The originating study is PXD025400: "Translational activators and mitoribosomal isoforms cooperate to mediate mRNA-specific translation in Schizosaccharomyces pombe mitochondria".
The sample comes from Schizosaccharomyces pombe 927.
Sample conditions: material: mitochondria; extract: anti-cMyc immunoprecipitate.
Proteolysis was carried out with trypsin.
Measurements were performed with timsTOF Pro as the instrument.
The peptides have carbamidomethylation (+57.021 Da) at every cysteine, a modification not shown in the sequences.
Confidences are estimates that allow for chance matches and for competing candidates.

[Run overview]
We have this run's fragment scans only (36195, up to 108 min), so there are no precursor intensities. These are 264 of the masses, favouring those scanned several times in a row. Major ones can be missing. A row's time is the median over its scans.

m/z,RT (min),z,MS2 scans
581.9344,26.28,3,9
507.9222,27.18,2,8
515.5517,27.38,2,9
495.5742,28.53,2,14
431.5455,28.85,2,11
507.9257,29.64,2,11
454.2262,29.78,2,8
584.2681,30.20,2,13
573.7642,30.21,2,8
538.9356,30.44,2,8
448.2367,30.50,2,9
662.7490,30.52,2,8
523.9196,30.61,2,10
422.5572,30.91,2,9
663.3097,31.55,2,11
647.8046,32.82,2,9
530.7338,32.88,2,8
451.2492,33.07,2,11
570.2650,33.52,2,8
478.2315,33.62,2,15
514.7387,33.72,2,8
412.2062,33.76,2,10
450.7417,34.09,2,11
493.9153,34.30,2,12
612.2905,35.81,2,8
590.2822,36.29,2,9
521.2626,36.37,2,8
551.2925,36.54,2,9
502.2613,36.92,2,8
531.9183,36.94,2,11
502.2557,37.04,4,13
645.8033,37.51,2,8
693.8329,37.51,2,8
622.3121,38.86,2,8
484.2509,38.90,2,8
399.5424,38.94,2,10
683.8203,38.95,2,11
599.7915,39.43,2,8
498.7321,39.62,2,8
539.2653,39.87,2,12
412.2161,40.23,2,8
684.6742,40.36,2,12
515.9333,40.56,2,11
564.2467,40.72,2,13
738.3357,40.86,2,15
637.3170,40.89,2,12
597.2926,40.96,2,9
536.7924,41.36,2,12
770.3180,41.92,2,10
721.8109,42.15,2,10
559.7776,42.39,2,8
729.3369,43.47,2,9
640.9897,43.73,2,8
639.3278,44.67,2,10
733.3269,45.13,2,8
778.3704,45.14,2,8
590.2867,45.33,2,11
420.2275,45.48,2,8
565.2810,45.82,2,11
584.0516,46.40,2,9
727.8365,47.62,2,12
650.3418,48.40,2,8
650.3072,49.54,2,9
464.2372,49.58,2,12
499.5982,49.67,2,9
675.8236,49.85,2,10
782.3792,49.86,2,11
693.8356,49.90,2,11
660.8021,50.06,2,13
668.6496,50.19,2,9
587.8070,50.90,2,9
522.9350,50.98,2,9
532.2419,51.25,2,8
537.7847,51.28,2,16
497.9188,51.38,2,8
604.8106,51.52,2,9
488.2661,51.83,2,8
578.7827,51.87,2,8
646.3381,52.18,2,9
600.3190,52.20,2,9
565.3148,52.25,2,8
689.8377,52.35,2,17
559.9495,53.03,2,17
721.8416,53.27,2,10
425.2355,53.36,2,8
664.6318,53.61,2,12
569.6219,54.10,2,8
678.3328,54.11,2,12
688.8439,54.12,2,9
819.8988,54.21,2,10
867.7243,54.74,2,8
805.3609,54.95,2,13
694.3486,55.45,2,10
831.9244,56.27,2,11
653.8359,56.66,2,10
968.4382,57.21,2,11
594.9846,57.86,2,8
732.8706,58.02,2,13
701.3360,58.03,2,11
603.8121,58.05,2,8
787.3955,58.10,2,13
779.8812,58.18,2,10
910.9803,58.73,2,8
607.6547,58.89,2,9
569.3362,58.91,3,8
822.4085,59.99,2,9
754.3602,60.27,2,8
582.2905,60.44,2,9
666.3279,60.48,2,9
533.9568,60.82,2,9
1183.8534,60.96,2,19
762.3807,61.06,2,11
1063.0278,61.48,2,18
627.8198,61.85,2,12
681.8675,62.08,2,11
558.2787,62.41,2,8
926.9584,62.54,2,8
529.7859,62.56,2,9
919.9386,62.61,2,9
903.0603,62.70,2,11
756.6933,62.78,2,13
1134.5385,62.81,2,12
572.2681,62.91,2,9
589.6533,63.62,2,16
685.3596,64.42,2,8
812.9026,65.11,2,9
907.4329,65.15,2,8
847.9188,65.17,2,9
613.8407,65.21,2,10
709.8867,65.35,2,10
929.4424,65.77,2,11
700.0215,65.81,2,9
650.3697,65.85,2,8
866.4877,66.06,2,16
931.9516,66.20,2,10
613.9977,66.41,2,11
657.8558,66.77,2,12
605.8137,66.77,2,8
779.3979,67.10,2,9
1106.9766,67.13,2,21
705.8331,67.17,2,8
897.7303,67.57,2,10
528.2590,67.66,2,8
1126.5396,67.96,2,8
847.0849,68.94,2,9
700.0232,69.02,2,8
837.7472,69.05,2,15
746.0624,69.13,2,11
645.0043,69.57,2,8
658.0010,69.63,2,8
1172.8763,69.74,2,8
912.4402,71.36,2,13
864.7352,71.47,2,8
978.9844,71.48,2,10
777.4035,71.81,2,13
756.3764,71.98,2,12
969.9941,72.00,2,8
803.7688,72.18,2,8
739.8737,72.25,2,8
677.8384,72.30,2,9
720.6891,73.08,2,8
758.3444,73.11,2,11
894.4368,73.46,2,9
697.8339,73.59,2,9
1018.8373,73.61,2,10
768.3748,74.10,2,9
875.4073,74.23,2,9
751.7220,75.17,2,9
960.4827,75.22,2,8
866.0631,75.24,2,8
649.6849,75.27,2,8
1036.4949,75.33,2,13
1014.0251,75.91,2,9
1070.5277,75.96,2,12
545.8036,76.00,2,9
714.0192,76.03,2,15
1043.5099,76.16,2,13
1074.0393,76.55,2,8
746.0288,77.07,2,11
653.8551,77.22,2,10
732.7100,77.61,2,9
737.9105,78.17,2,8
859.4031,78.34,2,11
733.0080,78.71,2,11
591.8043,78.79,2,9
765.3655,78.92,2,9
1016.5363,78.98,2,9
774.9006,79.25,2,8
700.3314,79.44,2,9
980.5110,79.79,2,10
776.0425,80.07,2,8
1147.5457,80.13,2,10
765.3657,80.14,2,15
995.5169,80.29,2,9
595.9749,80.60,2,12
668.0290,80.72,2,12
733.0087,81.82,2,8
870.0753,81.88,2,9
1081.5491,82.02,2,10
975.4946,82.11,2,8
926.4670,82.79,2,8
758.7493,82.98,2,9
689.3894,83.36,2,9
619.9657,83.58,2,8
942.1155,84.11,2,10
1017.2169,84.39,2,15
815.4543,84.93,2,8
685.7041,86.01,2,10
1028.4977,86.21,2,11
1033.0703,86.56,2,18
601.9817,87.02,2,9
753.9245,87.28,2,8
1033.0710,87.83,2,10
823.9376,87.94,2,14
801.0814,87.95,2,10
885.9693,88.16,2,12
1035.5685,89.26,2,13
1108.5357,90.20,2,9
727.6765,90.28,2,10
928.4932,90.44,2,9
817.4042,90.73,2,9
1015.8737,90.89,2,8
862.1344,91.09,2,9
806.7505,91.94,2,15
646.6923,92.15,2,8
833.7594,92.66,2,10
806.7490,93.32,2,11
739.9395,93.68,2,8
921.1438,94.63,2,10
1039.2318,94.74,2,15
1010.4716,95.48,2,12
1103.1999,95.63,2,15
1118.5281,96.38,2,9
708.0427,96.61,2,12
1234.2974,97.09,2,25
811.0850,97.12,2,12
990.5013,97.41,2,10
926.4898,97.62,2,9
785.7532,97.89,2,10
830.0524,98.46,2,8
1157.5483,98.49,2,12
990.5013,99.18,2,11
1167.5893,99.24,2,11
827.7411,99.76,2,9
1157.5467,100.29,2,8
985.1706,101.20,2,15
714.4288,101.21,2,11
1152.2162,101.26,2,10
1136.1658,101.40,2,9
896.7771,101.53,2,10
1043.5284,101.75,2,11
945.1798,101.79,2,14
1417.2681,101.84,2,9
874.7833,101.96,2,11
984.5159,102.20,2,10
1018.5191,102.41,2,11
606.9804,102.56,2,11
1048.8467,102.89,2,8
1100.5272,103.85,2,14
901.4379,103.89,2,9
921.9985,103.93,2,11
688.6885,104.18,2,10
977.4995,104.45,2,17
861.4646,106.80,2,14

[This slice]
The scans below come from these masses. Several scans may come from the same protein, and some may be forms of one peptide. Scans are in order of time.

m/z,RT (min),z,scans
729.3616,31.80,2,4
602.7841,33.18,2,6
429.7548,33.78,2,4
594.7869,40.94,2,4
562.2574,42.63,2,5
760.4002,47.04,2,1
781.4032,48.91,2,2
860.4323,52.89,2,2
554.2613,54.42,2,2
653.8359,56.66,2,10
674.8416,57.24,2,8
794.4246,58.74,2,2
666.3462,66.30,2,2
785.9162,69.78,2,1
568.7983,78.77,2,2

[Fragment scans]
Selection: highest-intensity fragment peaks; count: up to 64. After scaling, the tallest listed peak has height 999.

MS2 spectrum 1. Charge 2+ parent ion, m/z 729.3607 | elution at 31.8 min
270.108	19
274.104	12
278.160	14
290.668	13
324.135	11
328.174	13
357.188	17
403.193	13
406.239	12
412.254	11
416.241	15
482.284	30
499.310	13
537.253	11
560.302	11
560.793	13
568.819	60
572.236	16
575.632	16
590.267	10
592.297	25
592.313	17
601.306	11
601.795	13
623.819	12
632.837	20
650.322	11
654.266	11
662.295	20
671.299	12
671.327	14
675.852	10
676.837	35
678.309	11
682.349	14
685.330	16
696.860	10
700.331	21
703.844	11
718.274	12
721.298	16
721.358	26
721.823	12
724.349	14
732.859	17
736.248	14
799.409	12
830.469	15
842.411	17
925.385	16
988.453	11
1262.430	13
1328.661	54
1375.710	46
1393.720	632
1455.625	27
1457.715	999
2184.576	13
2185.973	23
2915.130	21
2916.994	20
Best hit: EQPSGEAM[Oxidation]IARPR, probability 90%
From: Cytochrome c oxidase polypeptide 5, mitochondrial (cox5, O74988)
Peaks accounted for:
  482.284 y4-17
  499.310 y4
  592.297 y11-17^2
  830.469 y7
  1328.661 y12
  1457.715 precursor

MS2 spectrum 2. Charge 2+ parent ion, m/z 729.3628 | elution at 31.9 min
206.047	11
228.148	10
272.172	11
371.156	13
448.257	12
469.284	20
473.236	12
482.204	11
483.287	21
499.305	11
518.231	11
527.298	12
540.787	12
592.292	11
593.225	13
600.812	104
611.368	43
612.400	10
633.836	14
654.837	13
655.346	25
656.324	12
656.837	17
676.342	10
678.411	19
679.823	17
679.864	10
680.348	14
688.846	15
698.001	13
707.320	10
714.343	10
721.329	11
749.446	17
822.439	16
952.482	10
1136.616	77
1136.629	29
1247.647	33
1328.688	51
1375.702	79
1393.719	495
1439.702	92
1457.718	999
Best hit: EQPSGEAM[Oxidation]IARPR, probability 90%
From: Cytochrome c oxidase polypeptide 5, mitochondrial (cox5, O74988)
Peaks accounted for:
  272.172 y2
  499.305 y4
  592.292 y11-17^2
  600.812 y11^2
  612.400 y5
  656.324 y12-17^2
  1136.616 y11-64
  1328.688 y12
  1457.718 precursor

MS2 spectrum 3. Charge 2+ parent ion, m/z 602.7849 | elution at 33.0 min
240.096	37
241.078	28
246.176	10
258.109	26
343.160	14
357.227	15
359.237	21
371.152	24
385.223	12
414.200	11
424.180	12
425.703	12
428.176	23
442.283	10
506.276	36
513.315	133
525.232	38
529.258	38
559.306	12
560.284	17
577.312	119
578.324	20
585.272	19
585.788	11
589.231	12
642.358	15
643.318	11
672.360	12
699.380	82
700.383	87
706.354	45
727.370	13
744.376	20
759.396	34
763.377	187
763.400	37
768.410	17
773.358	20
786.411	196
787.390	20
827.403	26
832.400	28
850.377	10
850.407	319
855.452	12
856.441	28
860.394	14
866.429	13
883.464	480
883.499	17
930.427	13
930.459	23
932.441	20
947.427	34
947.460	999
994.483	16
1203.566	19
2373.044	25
Best hit: EQPSGEAM[Oxidation]IAR, probability 99%
From: Cytochrome c oxidase polypeptide 5, mitochondrial (cox5, O74988)
Peaks accounted for:
  240.096 b2-18
  241.078 b2-17
  258.109 b2
  359.237 y3
  424.180 b4-18
  425.703 y8^2
  506.276 y4
  513.315 y5-64
  529.258 y10-18^2
  560.284 y5-17
  577.312 y5
  589.231 internal PSGEAM[Oxidation]
  642.358 y6-64
  699.380 y7-64
  706.354 y6
  763.377 y7
  786.411 y8-64
  832.400 y8-18
  850.407 y8
  883.464 y9-64
  930.427 y9-17
  947.460 y9

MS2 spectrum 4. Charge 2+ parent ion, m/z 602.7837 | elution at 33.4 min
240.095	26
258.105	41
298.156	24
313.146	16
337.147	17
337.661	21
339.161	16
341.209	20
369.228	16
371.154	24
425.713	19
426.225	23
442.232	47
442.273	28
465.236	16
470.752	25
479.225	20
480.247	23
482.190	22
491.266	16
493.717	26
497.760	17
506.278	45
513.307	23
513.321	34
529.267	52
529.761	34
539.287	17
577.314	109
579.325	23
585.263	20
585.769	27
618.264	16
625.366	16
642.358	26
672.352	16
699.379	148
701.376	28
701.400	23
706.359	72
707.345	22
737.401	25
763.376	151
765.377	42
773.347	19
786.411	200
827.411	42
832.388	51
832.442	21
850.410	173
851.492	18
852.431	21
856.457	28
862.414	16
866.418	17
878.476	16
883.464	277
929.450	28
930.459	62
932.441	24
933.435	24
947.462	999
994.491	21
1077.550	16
The same precursor as scan 3 and at about the same time. Shared peaks include scan 3's b2, y4, y5, y6, y7, y8, y8^2 and y9.
Best hit: EQPSGEAM[Oxidation]IAR, probability 99%
From: Cytochrome c oxidase polypeptide 5, mitochondrial (cox5, O74988)
Peaks accounted for:
  240.095 b2-18
  258.105 b2
  337.147 b3-18
  371.154 internal PSGE
  425.713 y8^2
  465.236 y9-18^2
  482.190 b5-17
  506.278 y4
  529.267 y10-18^2
  529.761 y10-17^2
  577.314 y5
  642.358 y6-64
  699.379 y7-64
  706.359 y6
  763.376 y7
  786.411 y8-64
  832.388 y8-18
  850.410 y8
  883.464 y9-64
  929.450 y9-18
  947.462 y9

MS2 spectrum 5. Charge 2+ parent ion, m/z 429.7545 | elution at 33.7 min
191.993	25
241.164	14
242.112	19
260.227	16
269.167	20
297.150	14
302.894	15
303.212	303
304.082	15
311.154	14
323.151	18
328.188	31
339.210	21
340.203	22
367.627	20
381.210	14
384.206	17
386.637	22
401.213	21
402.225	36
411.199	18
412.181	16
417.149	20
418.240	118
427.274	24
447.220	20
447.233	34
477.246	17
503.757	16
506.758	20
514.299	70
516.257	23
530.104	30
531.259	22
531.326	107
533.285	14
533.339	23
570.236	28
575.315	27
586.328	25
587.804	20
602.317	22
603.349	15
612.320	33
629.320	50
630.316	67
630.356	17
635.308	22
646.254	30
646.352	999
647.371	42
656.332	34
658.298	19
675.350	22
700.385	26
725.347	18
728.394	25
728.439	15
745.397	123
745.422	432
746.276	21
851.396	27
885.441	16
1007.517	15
Best hit: LVDLDKR, probability 99%
From: Cytochrome c oxidase polypeptide 5, mitochondrial (cox5, O74988) (or a close relative)
Peaks accounted for:
  303.212 y2
  328.188 b3
  401.213 y3-17
  418.240 y3
  514.299 y4-17
  531.326 y4
  629.320 y5-17
  646.352 y5
  728.394 y6-17
  745.422 y6

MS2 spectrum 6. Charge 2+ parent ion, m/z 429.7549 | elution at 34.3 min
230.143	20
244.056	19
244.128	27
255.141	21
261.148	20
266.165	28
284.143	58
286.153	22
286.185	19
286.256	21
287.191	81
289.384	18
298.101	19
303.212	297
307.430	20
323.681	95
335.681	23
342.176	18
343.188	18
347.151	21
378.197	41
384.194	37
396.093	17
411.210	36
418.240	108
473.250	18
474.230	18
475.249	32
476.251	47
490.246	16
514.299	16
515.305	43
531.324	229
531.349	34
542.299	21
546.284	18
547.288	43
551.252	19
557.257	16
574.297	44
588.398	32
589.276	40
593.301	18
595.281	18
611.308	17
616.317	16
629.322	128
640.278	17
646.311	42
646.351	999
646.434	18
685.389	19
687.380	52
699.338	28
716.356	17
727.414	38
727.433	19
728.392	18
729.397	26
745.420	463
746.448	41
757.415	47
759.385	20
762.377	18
The same precursor as scan 5. Shared peaks include that scan's y2, y3, y4, y5 and y6.
Best hit: LVDLDKR, probability 99%
From: Cytochrome c oxidase polypeptide 5, mitochondrial (cox5, O74988) (or a close relative)
Peaks accounted for:
  244.128 internal DK
  266.165 y4^2
  286.185 y2-17
  303.212 y2
  323.681 y5^2
  418.240 y3
  514.299 y4-17
  531.324 y4
  629.322 y5-17
  646.351 y5
  727.414 y6-18
  728.392 y6-17
  745.420 y6

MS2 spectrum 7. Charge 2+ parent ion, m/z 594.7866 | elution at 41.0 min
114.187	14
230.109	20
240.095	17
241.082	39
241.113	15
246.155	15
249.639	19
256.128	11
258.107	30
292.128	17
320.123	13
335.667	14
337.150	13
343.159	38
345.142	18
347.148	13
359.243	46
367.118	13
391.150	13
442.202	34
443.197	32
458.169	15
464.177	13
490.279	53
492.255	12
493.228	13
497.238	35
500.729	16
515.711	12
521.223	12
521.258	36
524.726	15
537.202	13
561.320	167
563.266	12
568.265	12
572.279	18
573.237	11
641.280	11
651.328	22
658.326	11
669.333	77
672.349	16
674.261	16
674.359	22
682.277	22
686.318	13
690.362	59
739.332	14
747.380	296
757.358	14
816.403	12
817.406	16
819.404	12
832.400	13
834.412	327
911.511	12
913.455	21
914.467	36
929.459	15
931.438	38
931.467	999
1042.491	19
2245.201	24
Compared with scan 4, this peptide measures about 15.99 Da lighter. The peaks in common include that scan's b2. Moved by the same mass: scan 4's y4 to 490.279, y5 to 561.320, y6 to 690.362, y7 to 747.380, y8 to 834.412.
Best hit: EQPSGEAMIAR, probability 99%
From: Cytochrome c oxidase polypeptide 5, mitochondrial (cox5, O74988)
Peaks accounted for:
  230.109 a2
  240.095 b2-18
  241.082 b2-17
  246.155 y2
  258.107 b2
  337.150 b3-18
  345.142 internal SGEA
  359.243 y3
  490.279 y4
  521.258 y10-18^2
  561.320 y5
  573.237 internal PSGEAM
  672.349 y6-18
  682.277 b7-17
  690.362 y6
  747.380 y7
  816.403 y8-18
  834.412 y8
  913.455 y9-18
  931.467 y9
  1042.491 y10-17

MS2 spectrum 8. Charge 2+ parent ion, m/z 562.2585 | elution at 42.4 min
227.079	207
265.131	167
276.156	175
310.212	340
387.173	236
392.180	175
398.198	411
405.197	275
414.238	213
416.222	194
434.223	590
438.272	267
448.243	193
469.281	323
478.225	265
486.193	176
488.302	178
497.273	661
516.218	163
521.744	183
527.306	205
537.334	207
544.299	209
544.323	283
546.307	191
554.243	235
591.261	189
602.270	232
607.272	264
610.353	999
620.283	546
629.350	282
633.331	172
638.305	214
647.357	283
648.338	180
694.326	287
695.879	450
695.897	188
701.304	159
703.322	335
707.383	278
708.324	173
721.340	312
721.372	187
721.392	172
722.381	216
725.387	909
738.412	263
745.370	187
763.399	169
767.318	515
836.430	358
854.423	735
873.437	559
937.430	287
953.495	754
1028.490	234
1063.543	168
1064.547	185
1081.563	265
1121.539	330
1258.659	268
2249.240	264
Best hit: WGIM[Oxidation]SQEEK, probability 90%
From: Cytochrome c oxidase polypeptide 5, mitochondrial (cox5, O74988)
Peaks accounted for:
  276.156 y2
  405.197 y3
  591.261 b5
  602.270 y5-18
  620.283 y5
  701.304 b6-18
  703.322 y6-64
  767.318 y6
  937.430 y8

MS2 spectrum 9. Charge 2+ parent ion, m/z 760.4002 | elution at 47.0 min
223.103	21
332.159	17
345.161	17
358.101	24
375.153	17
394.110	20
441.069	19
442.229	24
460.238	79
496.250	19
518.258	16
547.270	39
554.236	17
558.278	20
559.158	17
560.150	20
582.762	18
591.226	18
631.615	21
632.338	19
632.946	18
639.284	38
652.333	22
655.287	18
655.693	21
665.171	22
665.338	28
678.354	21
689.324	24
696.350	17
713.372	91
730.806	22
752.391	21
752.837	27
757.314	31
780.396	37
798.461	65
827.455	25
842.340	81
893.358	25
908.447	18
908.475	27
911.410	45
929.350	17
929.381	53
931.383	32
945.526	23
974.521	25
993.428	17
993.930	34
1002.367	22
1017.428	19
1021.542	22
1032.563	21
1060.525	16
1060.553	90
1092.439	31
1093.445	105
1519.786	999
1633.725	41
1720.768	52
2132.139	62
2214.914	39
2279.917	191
Best hit: GRGQISGGIFSPSEK, probability 60%
From: Cytochrome c oxidase polypeptide 5, mitochondrial (cox5, O74988), if the peptide is right
Peaks accounted for:
  442.229 y4-18
  460.238 y4
  547.270 y5
  696.350 b8-17
  713.372 b8
  1032.563 a11
  1060.553 b11
  1519.786 precursor

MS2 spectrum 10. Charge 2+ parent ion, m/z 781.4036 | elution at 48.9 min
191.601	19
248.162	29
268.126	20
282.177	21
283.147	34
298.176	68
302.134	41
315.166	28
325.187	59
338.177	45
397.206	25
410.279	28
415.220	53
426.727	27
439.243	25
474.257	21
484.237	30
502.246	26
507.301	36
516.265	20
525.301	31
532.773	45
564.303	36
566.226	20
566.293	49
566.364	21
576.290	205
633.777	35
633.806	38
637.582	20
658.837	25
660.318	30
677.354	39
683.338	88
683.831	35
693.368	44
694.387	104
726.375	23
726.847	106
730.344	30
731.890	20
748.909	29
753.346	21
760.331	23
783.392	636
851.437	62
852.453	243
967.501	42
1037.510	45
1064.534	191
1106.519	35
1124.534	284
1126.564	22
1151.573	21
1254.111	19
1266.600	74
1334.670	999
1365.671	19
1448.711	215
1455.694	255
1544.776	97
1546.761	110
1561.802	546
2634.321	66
Best hit: INPISGEASEGFKGR, probability 99%
From: Cytochrome c oxidase polypeptide 5, mitochondrial (cox5, O74988)
Peaks accounted for:
  298.176 internal PIS
  325.187 b3
  484.237 internal PISGE
  507.301 y4
  525.301 b5
  658.837 y13-18^2
  693.368 y6
  851.437 y8
  1037.510 y10
  1106.519 y11-18
  1124.534 y11
  1334.670 y13
  1448.711 y14
  1561.802 precursor

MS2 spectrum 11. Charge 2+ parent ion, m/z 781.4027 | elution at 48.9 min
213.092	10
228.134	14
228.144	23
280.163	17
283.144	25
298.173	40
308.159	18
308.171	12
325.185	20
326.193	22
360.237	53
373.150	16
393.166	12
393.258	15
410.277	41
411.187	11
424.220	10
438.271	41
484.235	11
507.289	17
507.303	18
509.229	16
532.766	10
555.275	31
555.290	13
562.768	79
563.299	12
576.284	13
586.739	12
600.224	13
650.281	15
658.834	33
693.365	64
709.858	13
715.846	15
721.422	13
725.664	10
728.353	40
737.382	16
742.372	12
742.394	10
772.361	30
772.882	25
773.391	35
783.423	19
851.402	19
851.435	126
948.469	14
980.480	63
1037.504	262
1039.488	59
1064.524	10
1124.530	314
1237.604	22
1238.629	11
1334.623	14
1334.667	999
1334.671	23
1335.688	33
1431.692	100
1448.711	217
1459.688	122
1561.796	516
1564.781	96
Same precursor as scan 10 and at about the same time. The peaks in common include that scan's b3, y4, y6, y8, y10, y11, y13 and y14.
Best hit: INPISGEASEGFKGR, probability 99%
From: Cytochrome c oxidase polypeptide 5, mitochondrial (cox5, O74988)
Peaks accounted for:
  228.134 b2
  308.159 b3-17
  325.185 b3
  360.237 y3
  410.277 a4
  438.271 b4
  484.235 internal PISGE
  507.289 b5-18
  507.303 y4
  555.275 internal PISGEA
  562.768 y11^2
  658.834 y13-18^2
  693.365 y6
  715.846 y14-18^2
  772.882 precursor-17^2
  851.435 y8
  980.480 y9
  1037.504 y10
  1124.530 y11
  1237.604 y12
  1334.671 y13
  1431.692 y14-17
  1448.711 y14
  1561.796 precursor

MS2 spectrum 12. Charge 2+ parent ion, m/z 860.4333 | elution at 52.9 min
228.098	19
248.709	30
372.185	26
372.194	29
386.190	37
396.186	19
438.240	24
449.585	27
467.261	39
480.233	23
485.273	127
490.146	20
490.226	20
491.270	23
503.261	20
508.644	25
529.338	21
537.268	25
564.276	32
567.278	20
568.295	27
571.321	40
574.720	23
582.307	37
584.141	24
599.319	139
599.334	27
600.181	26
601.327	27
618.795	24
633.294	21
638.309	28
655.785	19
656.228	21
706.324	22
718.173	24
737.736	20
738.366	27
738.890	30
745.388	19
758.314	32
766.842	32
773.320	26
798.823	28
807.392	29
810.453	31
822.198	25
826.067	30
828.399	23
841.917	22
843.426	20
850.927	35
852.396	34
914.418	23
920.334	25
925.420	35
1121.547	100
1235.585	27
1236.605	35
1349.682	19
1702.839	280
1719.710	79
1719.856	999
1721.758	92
Best hit: ENKINPISGEASEGFK, probability 90%
From: Cytochrome c oxidase polypeptide 5, mitochondrial (cox5, O74988)
Peaks accounted for:
  372.185 b3
  467.261 b4-18
  485.273 b4
  567.278 y5
  568.295 b11-18^2
  571.321 a5
  599.319 b5
  638.309 y6
  738.890 y14^2
  1121.547 y11
  1235.585 y12
  1719.856 precursor

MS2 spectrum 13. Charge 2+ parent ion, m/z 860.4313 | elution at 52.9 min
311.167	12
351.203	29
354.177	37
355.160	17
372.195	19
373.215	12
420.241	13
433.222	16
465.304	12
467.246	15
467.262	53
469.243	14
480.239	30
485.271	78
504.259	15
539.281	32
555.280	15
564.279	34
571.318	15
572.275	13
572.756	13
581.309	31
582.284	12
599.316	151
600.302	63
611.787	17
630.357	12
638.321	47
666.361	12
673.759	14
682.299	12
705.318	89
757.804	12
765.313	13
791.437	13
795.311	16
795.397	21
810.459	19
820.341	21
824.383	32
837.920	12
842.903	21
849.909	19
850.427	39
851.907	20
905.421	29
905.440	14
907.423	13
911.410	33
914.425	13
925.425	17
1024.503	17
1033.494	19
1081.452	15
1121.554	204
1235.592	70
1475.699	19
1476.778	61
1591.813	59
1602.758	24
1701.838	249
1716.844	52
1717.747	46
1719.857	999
Same precursor as scan 12 and at about the same time. Recurring here: that scan's b3, b4, b5, y6, y11 and y12.
Best hit: ENKINPISGEASEGFK, probability 99%
From: Cytochrome c oxidase polypeptide 5, mitochondrial (cox5, O74988)
Peaks accounted for:
  351.203 y3
  354.177 b3-18
  355.160 b3-17
  372.195 b3
  467.262 b4-18
  480.239 y4
  485.271 b4
  555.280 internal PISGEA
  571.318 a5
  581.309 b5-18
  582.284 b5-17
  599.316 b5
  638.321 y6
  705.318 b14-17^2
  791.437 b7-18
  824.383 y8
  851.907 precursor-17^2
  911.410 y9
  1024.503 y10
  1121.554 y11
  1235.592 y12
  1476.778 y14
  1719.857 precursor

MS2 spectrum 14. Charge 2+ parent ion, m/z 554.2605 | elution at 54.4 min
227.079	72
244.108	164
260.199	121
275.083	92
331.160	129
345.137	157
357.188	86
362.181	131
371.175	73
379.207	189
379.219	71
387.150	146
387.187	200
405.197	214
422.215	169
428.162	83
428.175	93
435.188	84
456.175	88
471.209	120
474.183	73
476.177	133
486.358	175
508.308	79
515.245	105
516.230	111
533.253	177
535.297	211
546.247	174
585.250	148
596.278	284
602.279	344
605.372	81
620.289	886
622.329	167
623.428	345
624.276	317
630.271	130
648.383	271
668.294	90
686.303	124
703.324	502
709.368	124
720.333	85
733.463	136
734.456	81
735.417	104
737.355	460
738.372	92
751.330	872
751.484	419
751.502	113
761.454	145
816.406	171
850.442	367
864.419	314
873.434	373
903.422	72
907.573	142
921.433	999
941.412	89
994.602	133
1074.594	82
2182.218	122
Against scan 8, the neutral mass is about 16.00 Da lighter. Recurring here: that scan's y3 and y5. Moved by the same mass: that scan's y6 to 751.330, y8 to 921.433.
Best hit: WGIMSQEEK, probability 99%
From: Cytochrome c oxidase polypeptide 5, mitochondrial (cox5, O74988)
Peaks accounted for:
  244.108 b2
  345.137 internal SQE
  357.188 b3
  387.150 internal QEE
  387.187 y3-18
  405.197 y3
  474.183 internal SQEE
  476.177 internal MSQE
  515.245 y4-18
  516.230 y4-17
  533.253 y4
  602.279 y5-18
  620.289 y5
  686.303 b6-17
  703.324 b6
  751.330 y6
  864.419 y7
  903.422 y8-18
  921.433 y8

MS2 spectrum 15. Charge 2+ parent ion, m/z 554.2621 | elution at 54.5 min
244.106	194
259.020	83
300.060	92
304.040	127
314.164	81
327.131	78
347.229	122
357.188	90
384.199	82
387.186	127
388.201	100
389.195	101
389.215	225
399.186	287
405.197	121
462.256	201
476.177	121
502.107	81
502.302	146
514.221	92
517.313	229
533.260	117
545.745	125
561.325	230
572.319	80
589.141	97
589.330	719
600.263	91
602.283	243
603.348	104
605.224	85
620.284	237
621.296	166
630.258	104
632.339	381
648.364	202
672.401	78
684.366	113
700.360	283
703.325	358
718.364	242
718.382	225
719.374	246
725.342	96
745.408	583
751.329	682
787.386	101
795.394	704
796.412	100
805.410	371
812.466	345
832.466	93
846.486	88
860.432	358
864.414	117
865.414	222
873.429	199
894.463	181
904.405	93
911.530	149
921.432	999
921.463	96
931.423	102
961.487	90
The same precursor as scan 14 and at about the same time. Shared peaks include that scan's b3, b6, y3, y4, y5, y6, y7 and y8.
Best hit: WGIMSQEEK, probability 99%
From: Cytochrome c oxidase polypeptide 5, mitochondrial (cox5, O74988)
Peaks accounted for:
  244.106 b2
  357.188 b3
  387.186 y3-18
  405.197 y3
  476.177 internal MSQE
  533.260 y4
  545.745 precursor-17^2
  602.283 y5-18
  620.284 y5
  703.325 b6
  751.329 y6
  864.414 y7
  904.405 y8-17
  921.432 y8

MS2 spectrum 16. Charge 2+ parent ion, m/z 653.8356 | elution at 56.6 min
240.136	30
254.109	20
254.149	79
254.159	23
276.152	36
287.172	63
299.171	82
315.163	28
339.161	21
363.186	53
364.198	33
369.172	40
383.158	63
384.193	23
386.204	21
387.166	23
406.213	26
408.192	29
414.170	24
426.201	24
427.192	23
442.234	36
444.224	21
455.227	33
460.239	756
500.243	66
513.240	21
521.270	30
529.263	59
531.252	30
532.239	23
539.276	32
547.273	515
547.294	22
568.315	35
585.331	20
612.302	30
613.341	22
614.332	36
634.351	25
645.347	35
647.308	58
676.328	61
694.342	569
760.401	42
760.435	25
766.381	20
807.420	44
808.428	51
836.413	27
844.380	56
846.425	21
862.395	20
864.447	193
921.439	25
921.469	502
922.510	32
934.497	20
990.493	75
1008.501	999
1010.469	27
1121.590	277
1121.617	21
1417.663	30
Best hit: GQISGGIFSPSEK, probability 99%
From: Cytochrome c oxidase polypeptide 5, mitochondrial (cox5, O74988)
Peaks accounted for:
  276.152 y2
  299.171 b3
  339.161 y6-17^2
  363.186 y3
  369.172 b4-17
  386.204 b4
  426.201 b5-17
  442.234 y4-18
  460.239 y4
  500.243 b6
  529.263 y5-18
  547.273 y5
  613.341 b7
  676.328 y6-18
  694.342 y6
  760.401 b8
  807.420 y7
  846.425 y8-18
  864.447 y8
  921.469 y9
  990.493 y10-18
  1008.501 y10
  1121.590 y11

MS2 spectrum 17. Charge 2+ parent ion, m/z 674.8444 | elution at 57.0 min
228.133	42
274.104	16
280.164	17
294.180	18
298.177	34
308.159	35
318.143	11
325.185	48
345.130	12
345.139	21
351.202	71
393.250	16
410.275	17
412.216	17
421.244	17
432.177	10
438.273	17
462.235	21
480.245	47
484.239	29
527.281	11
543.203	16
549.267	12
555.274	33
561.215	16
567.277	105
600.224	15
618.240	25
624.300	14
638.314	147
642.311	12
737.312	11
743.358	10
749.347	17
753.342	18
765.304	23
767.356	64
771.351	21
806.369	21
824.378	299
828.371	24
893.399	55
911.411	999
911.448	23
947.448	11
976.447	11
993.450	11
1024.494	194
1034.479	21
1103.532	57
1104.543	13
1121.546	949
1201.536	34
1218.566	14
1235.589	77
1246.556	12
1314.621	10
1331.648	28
Compared with scan 11, the neutral mass is about 213.12 Da lighter. The peaks in common include that scan's b2, b3 and b4. Moved by the same mass: that scan's y4 to 294.180 (y2 here), y6 to 480.245 (y4 here), y8 to 638.314 (y6 here), y9 to 767.356 (y7 here), y10 to 824.378 (y8 here).
Best hit: INPISGEASEGFK, probability 99%
From: Cytochrome c oxidase polypeptide 5, mitochondrial (cox5, O74988)
Peaks accounted for:
  228.133 b2
  274.104 internal SGE
  280.164 internal PIS-18
  294.180 y2
  298.177 internal PIS
  308.159 b3-17
  325.185 b3
  345.139 internal SGEA
  351.202 y3
  410.275 a4
  412.216 internal NPIS
  421.244 b4-17
  438.273 b4
  462.235 y4-18
  480.245 y4
  484.239 internal PISGE
  549.267 y5-18
  555.274 internal PISGEA
  567.277 y5
  638.314 y6
  749.347 y7-18
  767.356 y7
  806.369 y8-18
  824.378 y8
  893.399 y9-18
  911.411 y9
  1024.494 y10
  1103.532 y11-18
  1104.543 y11-18 iso1
  1121.546 y11
  1218.566 y12-17
  1235.589 y12

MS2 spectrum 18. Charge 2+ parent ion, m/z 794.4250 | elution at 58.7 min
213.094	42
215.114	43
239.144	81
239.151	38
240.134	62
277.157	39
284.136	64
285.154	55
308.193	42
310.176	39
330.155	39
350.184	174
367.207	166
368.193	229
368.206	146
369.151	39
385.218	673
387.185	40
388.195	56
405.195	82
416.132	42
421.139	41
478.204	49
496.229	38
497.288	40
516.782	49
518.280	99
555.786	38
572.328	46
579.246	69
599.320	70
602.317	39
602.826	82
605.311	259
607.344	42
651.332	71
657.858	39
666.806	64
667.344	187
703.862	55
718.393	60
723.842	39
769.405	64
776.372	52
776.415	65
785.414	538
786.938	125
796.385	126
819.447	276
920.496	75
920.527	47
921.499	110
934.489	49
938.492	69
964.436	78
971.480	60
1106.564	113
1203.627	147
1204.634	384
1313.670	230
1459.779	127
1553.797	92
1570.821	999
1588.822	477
Best hit: QKQPWTTLSIEEK, probability 99%
From: Cytochrome c oxidase polypeptide 5, mitochondrial (cox5, O74988)
Peaks accounted for:
  239.151 b2-18
  240.134 b2-17
  284.136 internal PW
  367.207 b3-18
  368.193 b3-17
  385.218 b3
  387.185 y3-18
  405.195 y3
  518.280 y4
  599.320 internal PWTTL
  602.317 y10^2
  605.311 y5
  651.332 b5-17
  718.393 y6
  769.405 b6
  785.414 precursor-18^2
  819.447 y7
  920.496 y8
  1106.564 y9
  1203.627 y10
  1313.670 y11-18
  1459.779 y12

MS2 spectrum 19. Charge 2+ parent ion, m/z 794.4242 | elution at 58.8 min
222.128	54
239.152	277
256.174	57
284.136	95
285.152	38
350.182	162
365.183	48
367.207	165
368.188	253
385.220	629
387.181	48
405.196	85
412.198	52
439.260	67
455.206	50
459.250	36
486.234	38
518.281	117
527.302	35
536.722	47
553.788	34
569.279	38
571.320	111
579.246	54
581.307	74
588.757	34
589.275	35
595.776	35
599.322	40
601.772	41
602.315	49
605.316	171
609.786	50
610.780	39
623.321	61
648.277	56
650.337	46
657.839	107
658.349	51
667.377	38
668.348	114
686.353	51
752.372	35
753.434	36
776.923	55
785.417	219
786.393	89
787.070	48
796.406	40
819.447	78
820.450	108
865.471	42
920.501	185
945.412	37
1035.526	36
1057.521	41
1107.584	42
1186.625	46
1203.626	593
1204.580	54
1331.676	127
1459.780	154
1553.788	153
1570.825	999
The same precursor as scan 18 and at about the same time. Shared peaks include that scan's y3, y4, y5, y7, y8, y10, y10^2 and y12.
Best hit: QKQPWTTLSIEEK, probability 99%
From: Cytochrome c oxidase polypeptide 5, mitochondrial (cox5, O74988)
Peaks accounted for:
  239.152 b2-18
  284.136 internal PW
  367.207 b3-18
  368.188 b3-17
  385.220 b3
  387.181 y3-18
  405.196 y3
  412.198 internal QPW
  486.234 internal PWTT
  518.281 y4
  553.788 y9^2
  599.322 internal PWTTL
  602.315 y10^2
  605.316 y5
  650.337 b5-18
  657.839 y11-17^2
  668.348 b5
  686.353 internal PWTTLS
  752.372 b6-17
  785.417 precursor-18^2
  819.447 y7
  920.501 y8
  1203.626 y10
  1331.676 y11
  1459.780 y12

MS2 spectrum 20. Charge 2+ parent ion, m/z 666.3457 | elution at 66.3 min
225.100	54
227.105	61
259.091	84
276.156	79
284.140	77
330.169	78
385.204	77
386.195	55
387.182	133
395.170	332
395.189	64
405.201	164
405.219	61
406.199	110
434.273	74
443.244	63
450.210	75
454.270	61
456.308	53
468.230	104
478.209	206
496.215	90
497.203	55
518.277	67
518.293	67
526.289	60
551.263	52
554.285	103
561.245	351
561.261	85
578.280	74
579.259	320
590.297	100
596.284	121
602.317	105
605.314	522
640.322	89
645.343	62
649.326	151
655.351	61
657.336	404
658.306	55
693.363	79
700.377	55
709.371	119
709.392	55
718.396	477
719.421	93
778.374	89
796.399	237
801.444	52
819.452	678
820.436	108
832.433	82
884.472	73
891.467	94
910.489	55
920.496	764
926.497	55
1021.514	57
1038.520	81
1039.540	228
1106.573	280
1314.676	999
Relative to scan 19, this peptide measures about 256.16 Da lighter. The peaks in common include that scan's y3, y4, y5, y7, y8 and y10^2.
Best hit: QPWTTLSIEEK, probability 99%
From: Cytochrome c oxidase polypeptide 5, mitochondrial (cox5, O74988)
Peaks accounted for:
  259.091 internal EE
  276.156 y2
  284.140 internal PW
  330.169 internal SIE
  395.170 b3-17
  405.201 y3
  496.215 b4-17
  518.277 y4
  596.284 b5-18
  602.317 y10^2
  605.314 y5
  657.336 precursor-18^2
  709.371 b6-18
  718.396 y6
  796.399 b7-18
  801.444 y7-18
  819.452 y7
  920.496 y8
  1038.520 b9-18
  1106.573 y9

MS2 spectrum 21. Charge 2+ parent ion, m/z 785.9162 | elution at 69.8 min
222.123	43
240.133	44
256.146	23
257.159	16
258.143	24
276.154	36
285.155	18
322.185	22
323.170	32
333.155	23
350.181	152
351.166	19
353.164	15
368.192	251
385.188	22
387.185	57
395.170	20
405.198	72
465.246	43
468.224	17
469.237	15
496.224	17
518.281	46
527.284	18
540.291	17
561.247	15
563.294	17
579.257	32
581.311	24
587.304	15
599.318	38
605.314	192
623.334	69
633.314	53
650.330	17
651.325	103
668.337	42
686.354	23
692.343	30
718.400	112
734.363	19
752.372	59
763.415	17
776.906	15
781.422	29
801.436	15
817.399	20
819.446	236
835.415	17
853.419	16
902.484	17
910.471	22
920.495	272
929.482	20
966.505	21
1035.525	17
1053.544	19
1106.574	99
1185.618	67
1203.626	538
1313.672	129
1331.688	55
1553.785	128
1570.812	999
Compared with scan 19, this peptide measures about 17.02 Da lighter. Recurring here: scan 19's y3, y4, y5, y7, y8, y10 and y11. Shifted by that mass: scan 19's b5 to 651.325.
Best hit: [Gln->pyro-Glu]-QKQPWTTLSIEEK, probability 90%
From: Cytochrome c oxidase polypeptide 5, mitochondrial (cox5, O74988)
Peaks accounted for:
  222.123 b2-18
  240.133 b2
  257.159 internal KQ
  258.143 y2-18
  276.154 y2
  350.181 b3-18
  351.166 b3-17
  368.192 b3
  385.188 internal PWT
  387.185 y3-18
  405.198 y3
  465.246 b4
  518.281 y4
  540.291 internal KQPW
  587.304 y5-18
  599.318 internal PWTTL
  605.314 y5
  623.334 a5
  633.314 b5-18
  651.325 b5
  686.354 internal PWTTLS
  718.400 y6
  734.363 b6-18
  752.372 b6
  776.906 precursor-18^2
  801.436 y7-18
  819.446 y7
  835.415 b7-18
  853.419 b7
  902.484 y8-18
  920.495 y8
  966.505 b8
  1035.525 b9-18
  1053.544 b9
  1106.574 y9
  1185.618 y10-18
  1203.626 y10
  1313.672 y11-18
  1331.688 y11
  1570.812 precursor

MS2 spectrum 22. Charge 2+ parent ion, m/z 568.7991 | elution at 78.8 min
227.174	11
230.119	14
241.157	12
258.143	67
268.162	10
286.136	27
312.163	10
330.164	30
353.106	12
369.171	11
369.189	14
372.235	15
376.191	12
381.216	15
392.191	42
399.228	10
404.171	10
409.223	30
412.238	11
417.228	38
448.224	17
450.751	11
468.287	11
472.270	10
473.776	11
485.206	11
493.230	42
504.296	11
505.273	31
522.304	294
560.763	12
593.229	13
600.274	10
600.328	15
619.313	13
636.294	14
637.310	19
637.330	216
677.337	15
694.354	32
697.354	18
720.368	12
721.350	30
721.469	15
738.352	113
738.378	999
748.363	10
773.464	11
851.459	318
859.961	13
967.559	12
Best hit: DGLITDLYAR, probability 99%
From: Cytochrome c oxidase polypeptide 5, mitochondrial (cox5, O74988)
Peaks accounted for:
  227.174 internal LI
  258.143 a3
  286.136 b3
  330.164 internal ITD
  381.216 b4-18
  392.191 y3-17
  399.228 b4
  409.223 y3
  417.228 y7-18^2
  473.776 y8-18^2
  493.230 internal TDLY
  504.296 y4-18
  505.273 y4-17
  522.304 y4
  619.313 y5-18
  637.330 y5
  720.368 y6-18
  721.350 y6-17
  738.378 y6
  851.459 y7

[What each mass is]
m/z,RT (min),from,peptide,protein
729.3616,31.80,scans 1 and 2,EQPSGEAM[Oxidation]IARPR,cox5
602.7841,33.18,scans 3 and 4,EQPSGEAM[Oxidation]IAR,cox5
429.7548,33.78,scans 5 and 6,LVDLDKR,cox5 (or a close relative)
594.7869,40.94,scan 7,EQPSGEAMIAR,cox5
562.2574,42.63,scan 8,WGIM[Oxidation]SQEEK,cox5
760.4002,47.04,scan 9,GRGQISGGIFSPSEK (uncertain),"cox5, if the peptide is right"
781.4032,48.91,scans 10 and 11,INPISGEASEGFKGR,cox5
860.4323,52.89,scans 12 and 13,ENKINPISGEASEGFK,cox5
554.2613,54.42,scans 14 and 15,WGIMSQEEK,cox5
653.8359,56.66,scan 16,GQISGGIFSPSEK,cox5
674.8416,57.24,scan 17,INPISGEASEGFK,cox5
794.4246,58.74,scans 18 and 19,QKQPWTTLSIEEK,cox5
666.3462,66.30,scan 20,QPWTTLSIEEK,cox5
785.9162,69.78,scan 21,[Gln->pyro-Glu]-QKQPWTTLSIEEK,cox5
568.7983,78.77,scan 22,DGLITDLYAR,cox5

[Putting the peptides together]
- Scans 1, 2, 3, 4, 5, 6, 7, 8, 10, 11, 12, 13, 14, 15, 16, 17, 18, 19, 20, 21 and 22: 11 peptides of Cytochrome c oxidase polypeptide 5, mitochondrial (cox5, O74988). These scans cover residues 35-86 and 153-183 of its 186 residues. 1 of the peptides could also come from a close relative. Scan 9 may belong here too.